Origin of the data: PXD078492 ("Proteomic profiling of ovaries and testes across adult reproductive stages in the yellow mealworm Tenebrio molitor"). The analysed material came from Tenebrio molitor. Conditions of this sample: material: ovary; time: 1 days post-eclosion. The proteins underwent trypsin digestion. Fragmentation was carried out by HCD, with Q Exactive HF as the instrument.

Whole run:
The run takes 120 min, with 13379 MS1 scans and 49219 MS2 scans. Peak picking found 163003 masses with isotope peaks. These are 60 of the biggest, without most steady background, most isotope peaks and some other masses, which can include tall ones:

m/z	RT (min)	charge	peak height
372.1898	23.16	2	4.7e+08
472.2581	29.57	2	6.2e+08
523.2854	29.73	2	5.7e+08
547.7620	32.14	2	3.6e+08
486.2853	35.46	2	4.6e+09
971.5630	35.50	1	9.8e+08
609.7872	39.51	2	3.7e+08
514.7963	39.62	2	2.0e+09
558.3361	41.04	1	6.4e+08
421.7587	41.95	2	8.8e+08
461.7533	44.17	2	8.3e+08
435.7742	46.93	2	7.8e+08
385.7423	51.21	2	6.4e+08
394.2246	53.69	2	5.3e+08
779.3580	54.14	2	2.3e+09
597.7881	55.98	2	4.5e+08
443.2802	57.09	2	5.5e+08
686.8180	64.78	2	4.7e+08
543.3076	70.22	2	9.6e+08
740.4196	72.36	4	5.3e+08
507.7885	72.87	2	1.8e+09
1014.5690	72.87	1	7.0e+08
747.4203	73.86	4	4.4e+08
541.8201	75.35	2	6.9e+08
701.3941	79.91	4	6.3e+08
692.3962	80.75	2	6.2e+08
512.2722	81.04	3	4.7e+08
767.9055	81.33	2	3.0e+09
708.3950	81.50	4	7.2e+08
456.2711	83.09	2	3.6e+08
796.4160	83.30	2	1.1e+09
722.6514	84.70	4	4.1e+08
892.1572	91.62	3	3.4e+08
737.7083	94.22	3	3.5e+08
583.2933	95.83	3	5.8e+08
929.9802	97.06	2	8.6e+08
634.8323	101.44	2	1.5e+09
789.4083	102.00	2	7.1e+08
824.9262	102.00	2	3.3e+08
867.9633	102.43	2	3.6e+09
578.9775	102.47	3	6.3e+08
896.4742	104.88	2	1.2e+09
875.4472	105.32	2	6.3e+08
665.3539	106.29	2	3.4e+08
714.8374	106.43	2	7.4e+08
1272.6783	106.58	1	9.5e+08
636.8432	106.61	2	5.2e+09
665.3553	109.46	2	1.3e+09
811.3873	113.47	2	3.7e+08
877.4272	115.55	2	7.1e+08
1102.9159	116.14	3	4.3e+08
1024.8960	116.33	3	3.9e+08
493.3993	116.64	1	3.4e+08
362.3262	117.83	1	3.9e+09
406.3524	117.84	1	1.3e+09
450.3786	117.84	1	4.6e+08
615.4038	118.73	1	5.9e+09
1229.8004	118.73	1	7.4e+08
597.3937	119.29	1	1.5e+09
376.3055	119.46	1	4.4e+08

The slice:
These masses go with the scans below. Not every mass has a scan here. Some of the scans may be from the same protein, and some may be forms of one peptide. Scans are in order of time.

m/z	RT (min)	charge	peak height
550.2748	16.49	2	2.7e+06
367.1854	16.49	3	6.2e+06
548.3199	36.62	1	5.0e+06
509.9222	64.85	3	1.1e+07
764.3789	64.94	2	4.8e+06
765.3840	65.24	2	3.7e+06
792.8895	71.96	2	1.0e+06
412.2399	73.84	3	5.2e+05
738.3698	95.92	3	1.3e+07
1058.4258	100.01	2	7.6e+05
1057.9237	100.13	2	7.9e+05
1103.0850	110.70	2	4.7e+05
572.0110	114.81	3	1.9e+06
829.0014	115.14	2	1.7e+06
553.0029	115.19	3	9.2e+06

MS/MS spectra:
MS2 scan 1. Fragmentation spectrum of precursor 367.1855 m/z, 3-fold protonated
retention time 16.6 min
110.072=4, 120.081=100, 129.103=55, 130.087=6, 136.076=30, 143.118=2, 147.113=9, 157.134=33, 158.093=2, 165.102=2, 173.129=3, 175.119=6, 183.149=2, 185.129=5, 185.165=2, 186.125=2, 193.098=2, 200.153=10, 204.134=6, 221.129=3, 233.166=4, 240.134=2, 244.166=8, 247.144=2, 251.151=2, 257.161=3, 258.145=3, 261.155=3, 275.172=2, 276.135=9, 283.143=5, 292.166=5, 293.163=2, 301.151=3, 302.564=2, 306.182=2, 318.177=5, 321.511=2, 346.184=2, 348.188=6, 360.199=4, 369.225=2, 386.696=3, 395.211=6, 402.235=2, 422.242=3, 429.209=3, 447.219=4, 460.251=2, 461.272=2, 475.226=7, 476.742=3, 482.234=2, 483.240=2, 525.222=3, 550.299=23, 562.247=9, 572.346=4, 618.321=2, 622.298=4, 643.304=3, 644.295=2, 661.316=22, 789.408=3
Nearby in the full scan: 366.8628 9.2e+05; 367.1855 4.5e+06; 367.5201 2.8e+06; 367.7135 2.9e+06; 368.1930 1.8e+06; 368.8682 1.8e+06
Assignments: imm F = 120.081, y1-H2O = 129.103, imm Y = 136.076, y6 = 661.316, y5 = 562.247, y1 = 147.113, y1-NH3 = 130.087, y2 = 204.134, y7^2 = 395.211, a2 = 283.143, y3 = 318.177, int(YK) = 292.166, y4 = 447.219, y7 = 789.408, y7-NH3^2 = 386.696, y4-H2O = 429.209, y8^2 = 476.742, y6-H2O = 643.304, y3-NH3 = 301.151, y6-NH3 = 644.295, y2-H2O = 186.125
Hits:
#1 FYKVDENGK, very high, 99%
From: Ribosome biogenesis protein NSA2 homolog (GEV33_003350, A0A8J6LFD8)

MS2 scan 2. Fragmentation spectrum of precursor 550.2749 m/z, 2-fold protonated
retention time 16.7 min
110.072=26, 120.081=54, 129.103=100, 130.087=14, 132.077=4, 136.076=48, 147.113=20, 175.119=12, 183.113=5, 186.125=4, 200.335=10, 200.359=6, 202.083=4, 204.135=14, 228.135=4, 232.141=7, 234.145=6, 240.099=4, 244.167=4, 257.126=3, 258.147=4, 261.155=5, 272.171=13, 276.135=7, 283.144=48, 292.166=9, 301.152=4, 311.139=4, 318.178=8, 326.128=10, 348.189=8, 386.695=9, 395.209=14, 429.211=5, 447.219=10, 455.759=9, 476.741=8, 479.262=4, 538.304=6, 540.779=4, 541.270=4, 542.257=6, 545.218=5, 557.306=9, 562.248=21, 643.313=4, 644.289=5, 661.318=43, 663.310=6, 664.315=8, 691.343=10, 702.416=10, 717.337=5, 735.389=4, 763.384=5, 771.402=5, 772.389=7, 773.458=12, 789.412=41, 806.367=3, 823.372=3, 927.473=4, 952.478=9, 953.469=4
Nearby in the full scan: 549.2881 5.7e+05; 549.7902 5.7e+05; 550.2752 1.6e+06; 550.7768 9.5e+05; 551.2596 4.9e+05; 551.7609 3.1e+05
The same neutral mass as scan 1, at another charge and at about the same time. The peaks in common include that scan's y2, y3, y4, y5, y6, y7, y7^2 and y8^2.
Assignments: y1-H2O = 129.103, imm F = 120.081, a2 = 283.144, imm Y = 136.076, y6 = 661.318, y7 = 789.412, y5 = 562.248, y1 = 147.113, y7^2 = 395.209, y1-NH3 = 130.087, y2 = 204.135, y4 = 447.219, y7-NH3^2 = 386.695, y8 = 952.478, int(YK) = 292.166, y8^2 = 476.741, y3 = 318.178, y7-NH3 = 772.389, b4 = 538.304, y4-H2O = 429.211, y7-H2O = 771.402, y6-NH3 = 644.289, y5-NH3 = 545.218, b2 = 311.139, y2-H2O = 186.125, precursor-H2O^2 = 541.270, y3-NH3 = 301.152
Hits:
#1 FYKVDENGK, very high, 99%
From: Ribosome biogenesis protein NSA2 homolog (GEV33_003350, A0A8J6LFD8)

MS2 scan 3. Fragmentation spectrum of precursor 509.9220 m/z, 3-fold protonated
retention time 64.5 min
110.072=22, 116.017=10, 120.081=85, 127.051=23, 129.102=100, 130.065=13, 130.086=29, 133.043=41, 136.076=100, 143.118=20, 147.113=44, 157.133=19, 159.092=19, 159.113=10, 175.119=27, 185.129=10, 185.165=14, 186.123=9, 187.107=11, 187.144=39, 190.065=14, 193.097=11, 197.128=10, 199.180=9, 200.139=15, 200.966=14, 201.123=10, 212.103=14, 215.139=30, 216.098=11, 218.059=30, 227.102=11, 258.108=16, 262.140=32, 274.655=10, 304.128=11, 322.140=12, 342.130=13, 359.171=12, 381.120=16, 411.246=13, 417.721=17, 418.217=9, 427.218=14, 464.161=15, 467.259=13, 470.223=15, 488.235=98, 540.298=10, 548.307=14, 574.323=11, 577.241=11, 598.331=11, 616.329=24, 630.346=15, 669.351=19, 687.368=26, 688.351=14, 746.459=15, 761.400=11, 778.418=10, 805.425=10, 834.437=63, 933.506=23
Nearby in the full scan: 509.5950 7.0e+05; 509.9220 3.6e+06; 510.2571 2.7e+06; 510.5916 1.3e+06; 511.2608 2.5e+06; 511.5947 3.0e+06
Assignments: imm Y = 136.076, y1-H2O = 129.102, y4 = 488.235, imm F = 120.081, y7 = 834.437, y1 = 147.113, a1 = 133.043, int(TL-CO) = 187.144, y2 = 262.140, b2 = 218.059, int(TL) = 215.139, y1-NH3 = 130.086, y6 = 687.368, y5 = 616.329, y8 = 933.506, y6-H2O = 669.351, y7^2 = 417.721, b3 = 381.120, int(AK) = 200.139, y4-H2O = 470.223, b4-H2O = 464.161, a2 = 190.065, int(PED) = 342.130, y8^2 = 467.259, int(GYT) = 322.140, int(GYT-H2O) = 304.128, b5-H2O = 577.241, int(PE) = 227.102, y10^2 = 574.323, int(TL-H2O) = 197.128
Hits:
#1 C(cam)GYTLVFAKPEDK, very high, 99%
From: Ribosome biogenesis protein NSA2 homolog (GEV33_003350, A0A8J6LFD8)

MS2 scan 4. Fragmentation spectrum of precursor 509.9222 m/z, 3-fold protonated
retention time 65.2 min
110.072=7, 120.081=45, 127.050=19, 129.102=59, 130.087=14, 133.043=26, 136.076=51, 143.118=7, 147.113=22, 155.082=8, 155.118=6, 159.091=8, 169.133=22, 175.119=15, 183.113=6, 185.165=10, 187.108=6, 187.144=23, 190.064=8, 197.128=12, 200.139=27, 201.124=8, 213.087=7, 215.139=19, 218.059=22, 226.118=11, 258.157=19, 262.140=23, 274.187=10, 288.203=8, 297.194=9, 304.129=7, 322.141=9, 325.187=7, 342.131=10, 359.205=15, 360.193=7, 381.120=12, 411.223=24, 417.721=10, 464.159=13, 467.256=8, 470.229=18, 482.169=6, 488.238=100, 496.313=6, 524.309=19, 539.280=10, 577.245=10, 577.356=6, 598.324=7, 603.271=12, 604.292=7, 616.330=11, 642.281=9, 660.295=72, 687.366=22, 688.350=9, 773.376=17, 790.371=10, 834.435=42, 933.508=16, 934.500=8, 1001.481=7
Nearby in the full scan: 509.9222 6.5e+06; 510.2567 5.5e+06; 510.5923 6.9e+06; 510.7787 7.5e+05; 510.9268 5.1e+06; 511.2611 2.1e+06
The same precursor as scan 3. Recurring here: scan 3's y2, y4, y5, y6, y7, y7^2, y8 and y8^2.
Assignments: y4 = 488.238, y1-H2O = 129.102, imm Y = 136.076, imm F = 120.081, y7 = 834.435, int(AK) = 200.139, a1 = 133.043, int(TL-CO) = 187.144, y2 = 262.140, y1 = 147.113, b2 = 218.059, y6 = 687.366, int(TL) = 215.139, y4-H2O = 470.229, y8 = 933.508, y1-NH3 = 130.087, b4-H2O = 464.159, b3 = 381.120, int(TL-H2O) = 197.128, y5 = 616.330, int(PED) = 342.131, b5-H2O = 577.245, y7^2 = 417.721, int(AKP) = 297.194, int(GYT) = 322.141, y8^2 = 467.256, a2 = 190.064, y5-H2O = 598.324, int(GYT-H2O) = 304.129, b4 = 482.169
Hits:
#1 C(cam)GYTLVFAKPEDK, very high, 99%
From: Ribosome biogenesis protein NSA2 homolog (GEV33_003350, A0A8J6LFD8)

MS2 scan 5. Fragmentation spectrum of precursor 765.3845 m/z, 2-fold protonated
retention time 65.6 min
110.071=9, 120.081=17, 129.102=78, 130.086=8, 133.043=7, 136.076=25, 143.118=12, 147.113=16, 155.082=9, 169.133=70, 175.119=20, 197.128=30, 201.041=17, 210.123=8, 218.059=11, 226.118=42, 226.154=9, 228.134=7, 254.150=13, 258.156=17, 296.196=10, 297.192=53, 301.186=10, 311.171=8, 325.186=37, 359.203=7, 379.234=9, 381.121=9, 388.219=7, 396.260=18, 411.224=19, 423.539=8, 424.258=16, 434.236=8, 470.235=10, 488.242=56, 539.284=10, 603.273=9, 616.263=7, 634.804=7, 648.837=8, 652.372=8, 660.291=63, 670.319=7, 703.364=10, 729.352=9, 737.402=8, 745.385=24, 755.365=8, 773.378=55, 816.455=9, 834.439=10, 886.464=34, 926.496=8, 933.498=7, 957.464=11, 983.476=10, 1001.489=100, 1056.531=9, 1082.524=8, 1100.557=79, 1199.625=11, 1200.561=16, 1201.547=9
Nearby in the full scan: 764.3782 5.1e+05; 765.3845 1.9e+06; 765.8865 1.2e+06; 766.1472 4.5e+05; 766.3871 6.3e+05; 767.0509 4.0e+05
Assignments: y1-H2O = 129.102, y4 = 488.242, imm Y = 136.076, imm F = 120.081, y1 = 147.113, b2 = 218.059, y7 = 834.439, b3 = 381.121, precursor-H2O^2 = 755.365, y1-NH3 = 130.086, y8 = 933.498, a1 = 133.043
Hits:
#1 C(cam)GYTLVFAKPEDK selected as M+2, low, 55%
From: Ribosome biogenesis protein NSA2 homolog (GEV33_003350, A0A8J6LFD8), if the peptide is right

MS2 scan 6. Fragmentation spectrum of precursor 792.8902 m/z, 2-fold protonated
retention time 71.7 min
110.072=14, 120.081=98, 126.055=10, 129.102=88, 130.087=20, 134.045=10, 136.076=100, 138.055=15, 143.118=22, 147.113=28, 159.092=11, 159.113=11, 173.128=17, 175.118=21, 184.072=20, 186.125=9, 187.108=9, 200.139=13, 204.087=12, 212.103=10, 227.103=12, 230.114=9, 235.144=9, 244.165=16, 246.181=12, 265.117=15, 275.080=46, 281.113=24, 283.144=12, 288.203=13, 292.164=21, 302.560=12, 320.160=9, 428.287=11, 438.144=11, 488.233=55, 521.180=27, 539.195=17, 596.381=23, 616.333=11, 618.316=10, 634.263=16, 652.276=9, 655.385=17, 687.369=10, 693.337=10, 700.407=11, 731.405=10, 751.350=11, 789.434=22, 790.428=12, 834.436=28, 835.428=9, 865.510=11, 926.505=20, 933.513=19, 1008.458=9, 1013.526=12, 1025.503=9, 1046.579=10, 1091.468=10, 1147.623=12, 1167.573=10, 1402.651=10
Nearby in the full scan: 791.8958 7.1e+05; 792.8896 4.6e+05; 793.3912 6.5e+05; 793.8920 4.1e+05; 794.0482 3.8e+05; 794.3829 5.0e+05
Against scan 4, the neutral mass is about 57.02 Da heavier. The peaks in common include that scan's y1, y4, y5, y6, y7 and y8. Shifted by that mass: scan 4's b2 to 275.080, b3 to 438.144, b4 to 539.195.
Assignments: imm Y = 136.076, imm F = 120.081, y1-H2O = 129.102, y4 = 488.233, b2 = 275.080, y1 = 147.113, y7 = 834.436, b4-H2O = 521.180, y1-NH3 = 130.087, y8 = 933.513, b4 = 539.195, b5-H2O = 634.263, int(YT) = 265.117, int(AK) = 200.139, int(PE) = 227.103, y10 = 1147.623, b6 = 751.350, y5 = 616.333, b3 = 438.144, y6 = 687.369, y9 = 1046.579, b5 = 652.276
Hits:
#1 (cam)-C(cam)GYTLVFAKPEDK, moderate, 70%
From: Ribosome biogenesis protein NSA2 homolog (GEV33_003350, A0A8J6LFD8), if the peptide is right

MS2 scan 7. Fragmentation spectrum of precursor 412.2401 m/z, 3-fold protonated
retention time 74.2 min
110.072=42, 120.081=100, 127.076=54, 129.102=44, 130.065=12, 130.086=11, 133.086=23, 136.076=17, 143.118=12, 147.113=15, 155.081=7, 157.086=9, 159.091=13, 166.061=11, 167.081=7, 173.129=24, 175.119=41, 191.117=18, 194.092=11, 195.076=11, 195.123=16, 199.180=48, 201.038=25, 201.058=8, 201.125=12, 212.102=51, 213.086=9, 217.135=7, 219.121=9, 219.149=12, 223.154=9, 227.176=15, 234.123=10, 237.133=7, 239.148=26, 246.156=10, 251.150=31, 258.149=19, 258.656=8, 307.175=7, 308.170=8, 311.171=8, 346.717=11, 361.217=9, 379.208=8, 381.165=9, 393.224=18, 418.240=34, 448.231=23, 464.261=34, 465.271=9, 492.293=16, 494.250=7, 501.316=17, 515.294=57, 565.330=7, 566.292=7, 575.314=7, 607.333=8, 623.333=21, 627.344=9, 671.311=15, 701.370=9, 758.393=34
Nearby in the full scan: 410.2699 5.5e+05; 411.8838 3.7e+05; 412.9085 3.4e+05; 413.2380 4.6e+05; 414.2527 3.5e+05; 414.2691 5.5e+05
Assignments: y5 = 515.294, a2 = 199.180, imm H = 110.072, y1 = 175.119, y4 = 418.240, y7 = 758.393, y8^2 = 448.231, y5^2 = 258.149, b2 = 227.176, imm W = 159.091, y6 = 701.370, int(HGW) = 381.165, y3 = 361.217, int(LHG) = 308.170, int(LHGW) = 494.250
Hits:
#1 LLLHGWPGSVR, very high, 99%
From: Epoxide hydrolase N-terminal domain-containing protein (GEV33_009856, A0A8J6L7F9)

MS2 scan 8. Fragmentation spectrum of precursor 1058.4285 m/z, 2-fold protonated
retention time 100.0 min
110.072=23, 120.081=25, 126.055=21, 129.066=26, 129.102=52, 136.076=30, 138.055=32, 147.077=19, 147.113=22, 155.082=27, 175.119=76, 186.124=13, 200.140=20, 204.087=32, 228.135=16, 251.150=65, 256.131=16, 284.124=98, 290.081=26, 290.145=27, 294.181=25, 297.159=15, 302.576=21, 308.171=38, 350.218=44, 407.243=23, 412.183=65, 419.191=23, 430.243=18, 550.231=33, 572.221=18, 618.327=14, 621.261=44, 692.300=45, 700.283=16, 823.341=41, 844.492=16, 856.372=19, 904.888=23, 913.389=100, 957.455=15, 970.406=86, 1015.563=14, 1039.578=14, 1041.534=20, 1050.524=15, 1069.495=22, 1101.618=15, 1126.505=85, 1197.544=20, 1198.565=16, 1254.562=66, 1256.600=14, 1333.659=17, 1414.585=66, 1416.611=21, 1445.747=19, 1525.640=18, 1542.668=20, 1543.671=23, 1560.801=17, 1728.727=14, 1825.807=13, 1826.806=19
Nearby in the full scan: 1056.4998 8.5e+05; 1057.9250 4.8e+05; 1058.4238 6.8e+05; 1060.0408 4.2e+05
Assignments: y17^2 = 913.389, int(PGE) = 284.124, y8 = 970.406, y10 = 1126.505, y1 = 175.119, y13 = 1414.585, y12 = 1254.562, int(PGEQ) = 412.183, y6 = 692.300, y5 = 621.261, y7 = 823.341, y4 = 550.231, int(PG) = 155.082, y2 = 290.145, b2 = 290.081, int(GA) = 129.066, imm F = 120.081, y14 13C = 1543.671, y17-NH3^2 = 904.888, y3 = 419.191, y9 = 1069.495, y11 = 1197.544, y14 = 1542.668, y14-NH3 = 1525.640, int(AGV) = 228.135, y16 = 1728.727
Hits:
#1 EC(cam)PGEQC(cam)GAGVFMAAMEDR selected as M+1, very high, 99%
From: Ribosome biogenesis protein NSA2 homolog (GEV33_003350, A0A8J6LFD8)

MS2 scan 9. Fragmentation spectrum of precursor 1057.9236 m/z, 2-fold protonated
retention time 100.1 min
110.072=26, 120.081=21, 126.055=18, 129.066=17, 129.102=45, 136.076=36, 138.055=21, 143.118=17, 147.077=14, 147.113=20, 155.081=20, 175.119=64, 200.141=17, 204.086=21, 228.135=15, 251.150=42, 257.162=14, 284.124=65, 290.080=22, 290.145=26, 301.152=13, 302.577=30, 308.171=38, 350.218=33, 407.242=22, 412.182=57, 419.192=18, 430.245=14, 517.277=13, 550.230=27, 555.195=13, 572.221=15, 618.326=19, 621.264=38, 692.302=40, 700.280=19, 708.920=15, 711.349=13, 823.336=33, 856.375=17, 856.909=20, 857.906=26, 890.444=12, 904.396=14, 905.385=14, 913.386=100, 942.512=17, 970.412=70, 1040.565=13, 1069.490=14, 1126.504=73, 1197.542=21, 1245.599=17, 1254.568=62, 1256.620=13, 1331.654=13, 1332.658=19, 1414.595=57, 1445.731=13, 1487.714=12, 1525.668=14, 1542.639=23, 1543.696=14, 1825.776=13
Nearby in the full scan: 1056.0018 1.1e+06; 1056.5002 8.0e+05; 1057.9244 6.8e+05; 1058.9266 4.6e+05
Assignments: y17^2 = 913.386, y10 = 1126.504, y8 = 970.412, int(PGE) = 284.124, y1 = 175.119, y12 = 1254.568, int(PGEQ) = 412.182, y13 = 1414.595, y6 = 692.302, y5 = 621.264, y7 = 823.336, y4 = 550.230, y2 = 290.145, y14 = 1542.639, b2 = 290.080, y11 = 1197.542, imm F = 120.081, int(PG) = 155.081, y3 = 419.192, int(GA) = 129.066, int(AGV) = 228.135, y9 = 1069.490, y17-H2O^2 = 904.396, y17 = 1825.776, b5-H2O = 555.195
Hits:
#1 EC(cam)PGEQC(cam)GAGVFMAAMEDR, very high, 99%
From: Ribosome biogenesis protein NSA2 homolog (GEV33_003350, A0A8J6LFD8)

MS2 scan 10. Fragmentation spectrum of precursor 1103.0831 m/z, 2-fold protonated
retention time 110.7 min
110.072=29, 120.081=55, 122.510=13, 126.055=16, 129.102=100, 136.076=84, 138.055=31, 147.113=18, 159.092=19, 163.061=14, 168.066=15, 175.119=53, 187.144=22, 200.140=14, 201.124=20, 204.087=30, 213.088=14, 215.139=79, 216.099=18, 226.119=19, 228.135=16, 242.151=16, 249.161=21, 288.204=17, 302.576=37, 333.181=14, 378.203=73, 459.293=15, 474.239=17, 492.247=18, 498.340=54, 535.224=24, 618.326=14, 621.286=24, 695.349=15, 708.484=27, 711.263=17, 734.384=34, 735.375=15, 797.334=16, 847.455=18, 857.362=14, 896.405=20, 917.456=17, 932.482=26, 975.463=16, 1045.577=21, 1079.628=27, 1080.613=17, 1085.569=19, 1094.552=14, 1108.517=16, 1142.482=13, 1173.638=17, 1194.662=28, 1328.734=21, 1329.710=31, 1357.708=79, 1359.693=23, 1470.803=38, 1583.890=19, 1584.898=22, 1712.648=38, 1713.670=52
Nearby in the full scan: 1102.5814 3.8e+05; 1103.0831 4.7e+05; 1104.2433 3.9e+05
Assignments: none made
Hits: unidentified

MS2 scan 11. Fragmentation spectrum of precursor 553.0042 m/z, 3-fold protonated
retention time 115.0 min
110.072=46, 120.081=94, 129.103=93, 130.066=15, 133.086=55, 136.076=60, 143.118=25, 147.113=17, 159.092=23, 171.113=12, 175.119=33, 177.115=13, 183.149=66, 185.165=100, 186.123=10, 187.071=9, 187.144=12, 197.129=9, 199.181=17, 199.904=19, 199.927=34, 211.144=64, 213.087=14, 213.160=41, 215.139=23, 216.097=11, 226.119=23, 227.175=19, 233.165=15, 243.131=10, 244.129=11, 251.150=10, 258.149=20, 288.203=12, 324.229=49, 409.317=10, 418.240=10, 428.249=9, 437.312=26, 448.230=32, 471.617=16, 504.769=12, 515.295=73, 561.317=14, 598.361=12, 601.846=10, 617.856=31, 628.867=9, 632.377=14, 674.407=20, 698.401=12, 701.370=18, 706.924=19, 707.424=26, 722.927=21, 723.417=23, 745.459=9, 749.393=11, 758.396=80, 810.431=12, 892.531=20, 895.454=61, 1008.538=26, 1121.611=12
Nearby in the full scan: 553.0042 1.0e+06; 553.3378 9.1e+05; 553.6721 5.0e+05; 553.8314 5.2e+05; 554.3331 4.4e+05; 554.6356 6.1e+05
Against scan 7, the neutral mass is about 422.29 Da heavier. Recurring here: that scan's y1, y4, y5, y5^2, y6, y7 and y8^2.
Assignments: a2 = 185.165, y7 = 758.396, y5 = 515.295, y8 = 895.454, int(LPL) = 324.229, imm H = 110.072, b2 = 213.160, y1 = 175.119, y8^2 = 448.230, y11^2 = 617.856, y9 = 1008.538, int(LPLL) = 437.312, imm W = 159.092, int(GSV-H2O) = 226.119, y13^2 = 722.927, y5^2 = 258.149, y12^2 = 674.407, y6 = 701.370, y10^2 = 561.317, y9^2 = 504.769, y10 = 1121.611, int(GSV) = 244.129, y4 = 418.240
Hits:
#1 VLPLLLLHGWPGSVR, very high, 99%
From: Epoxide hydrolase N-terminal domain-containing protein (GEV33_009856, A0A8J6L7F9)

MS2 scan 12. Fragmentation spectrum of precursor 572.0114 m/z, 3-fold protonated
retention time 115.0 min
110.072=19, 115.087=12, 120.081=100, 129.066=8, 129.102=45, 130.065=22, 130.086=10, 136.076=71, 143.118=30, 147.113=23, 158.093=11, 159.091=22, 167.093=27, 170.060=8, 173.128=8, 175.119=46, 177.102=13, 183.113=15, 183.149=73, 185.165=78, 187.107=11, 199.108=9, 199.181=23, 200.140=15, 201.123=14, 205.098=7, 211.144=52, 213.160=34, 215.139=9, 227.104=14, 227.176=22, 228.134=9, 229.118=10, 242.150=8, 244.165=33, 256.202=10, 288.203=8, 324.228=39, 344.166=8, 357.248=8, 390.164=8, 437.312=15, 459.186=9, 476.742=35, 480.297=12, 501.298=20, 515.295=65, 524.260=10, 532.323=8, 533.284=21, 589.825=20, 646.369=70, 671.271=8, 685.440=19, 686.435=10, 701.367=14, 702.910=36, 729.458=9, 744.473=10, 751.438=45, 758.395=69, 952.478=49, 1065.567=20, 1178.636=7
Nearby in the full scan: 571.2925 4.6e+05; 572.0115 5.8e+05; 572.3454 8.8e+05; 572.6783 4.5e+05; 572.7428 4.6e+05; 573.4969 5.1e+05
Compared with scan 11, this peptide measures about 57.02 Da heavier. Recurring here: scan 11's b2, y1, y5, y6 and y7. Shifted by that mass, divided by the ion's charge: that scan's y8 to 952.478, y8^2 to 476.742, y9 to 1065.567, y9^2 to 533.284, y10 to 1178.636.
Assignments: a2 = 185.165, int(LP-CO) = 183.149, y11^2 = 646.369, y7 = 758.395, y5 = 515.295, int(LP) = 211.144, y8 = 952.478, y1 = 175.119, y13^2 = 751.438, int(LPL) = 324.228, y12^2 = 702.910, y8^2 = 476.742, b2 = 213.160, int(LL-CO) = 199.181, imm W = 159.091, int(LL) = 227.176, y9^2 = 533.284, y10^2 = 589.825, y9 = 1065.567, imm H = 110.072, int(LPLL) = 437.312, y6 = 701.367, y1-NH3 = 158.093, int(SV) = 187.107, int(PLLLLH(cam)) = 744.473, y10 = 1178.636
Hits:
#1 VLPLLLLH(cam)GWPGSVR, high, 90%
From: Epoxide hydrolase N-terminal domain-containing protein (GEV33_009856, A0A8J6L7F9)

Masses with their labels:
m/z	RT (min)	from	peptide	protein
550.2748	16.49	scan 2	FYKVDENGK	Ribosome biogenesis protein NSA2 homolog (A0A8J6LFD8)
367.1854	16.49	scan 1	FYKVDENGK	Ribosome biogenesis protein NSA2 homolog (A0A8J6LFD8)
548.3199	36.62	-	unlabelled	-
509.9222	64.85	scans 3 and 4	C(cam)GYTLVFAKPEDK	Ribosome biogenesis protein NSA2 homolog (A0A8J6LFD8)
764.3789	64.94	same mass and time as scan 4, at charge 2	C(cam)GYTLVFAKPEDK	Ribosome biogenesis protein NSA2 homolog (A0A8J6LFD8)
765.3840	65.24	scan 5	C(cam)GYTLVFAKPEDK selected as M+2 (uncertain)	Ribosome biogenesis protein NSA2 homolog (A0A8J6LFD8), if the peptide is right
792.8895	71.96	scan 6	(cam)-C(cam)GYTLVFAKPEDK (uncertain)	Ribosome biogenesis protein NSA2 homolog (A0A8J6LFD8), if the peptide is right
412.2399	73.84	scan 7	LLLHGWPGSVR	Epoxide hydrolase N-terminal domain-containing protein (A0A8J6L7F9)
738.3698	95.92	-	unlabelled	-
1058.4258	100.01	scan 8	EC(cam)PGEQC(cam)GAGVFMAAMEDR selected as M+1	Ribosome biogenesis protein NSA2 homolog (A0A8J6LFD8)
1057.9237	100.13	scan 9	EC(cam)PGEQC(cam)GAGVFMAAMEDR	Ribosome biogenesis protein NSA2 homolog (A0A8J6LFD8)
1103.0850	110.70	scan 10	unlabelled	-
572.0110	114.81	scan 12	VLPLLLLH(cam)GWPGSVR	Epoxide hydrolase N-terminal domain-containing protein (A0A8J6L7F9)
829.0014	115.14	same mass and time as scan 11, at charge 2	VLPLLLLHGWPGSVR	Epoxide hydrolase N-terminal domain-containing protein (A0A8J6L7F9)
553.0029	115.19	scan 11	VLPLLLLHGWPGSVR	Epoxide hydrolase N-terminal domain-containing protein (A0A8J6L7F9)

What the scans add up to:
- Scans 1, 2, 3, 4, 8 and 9: 3 peptides of Ribosome biogenesis protein NSA2 homolog (GEV33_003350, A0A8J6LFD8). These scans cover residues 358-366, 373-391 and 397-409 of its 1184 residues. Scans 5 and 6 may belong here too.
- Scans 7, 11 and 12: 2 peptides of Epoxide hydrolase N-terminal domain-containing protein (GEV33_009856, A0A8J6L7F9). These scans cover residues 145-159 of its 1059 residues.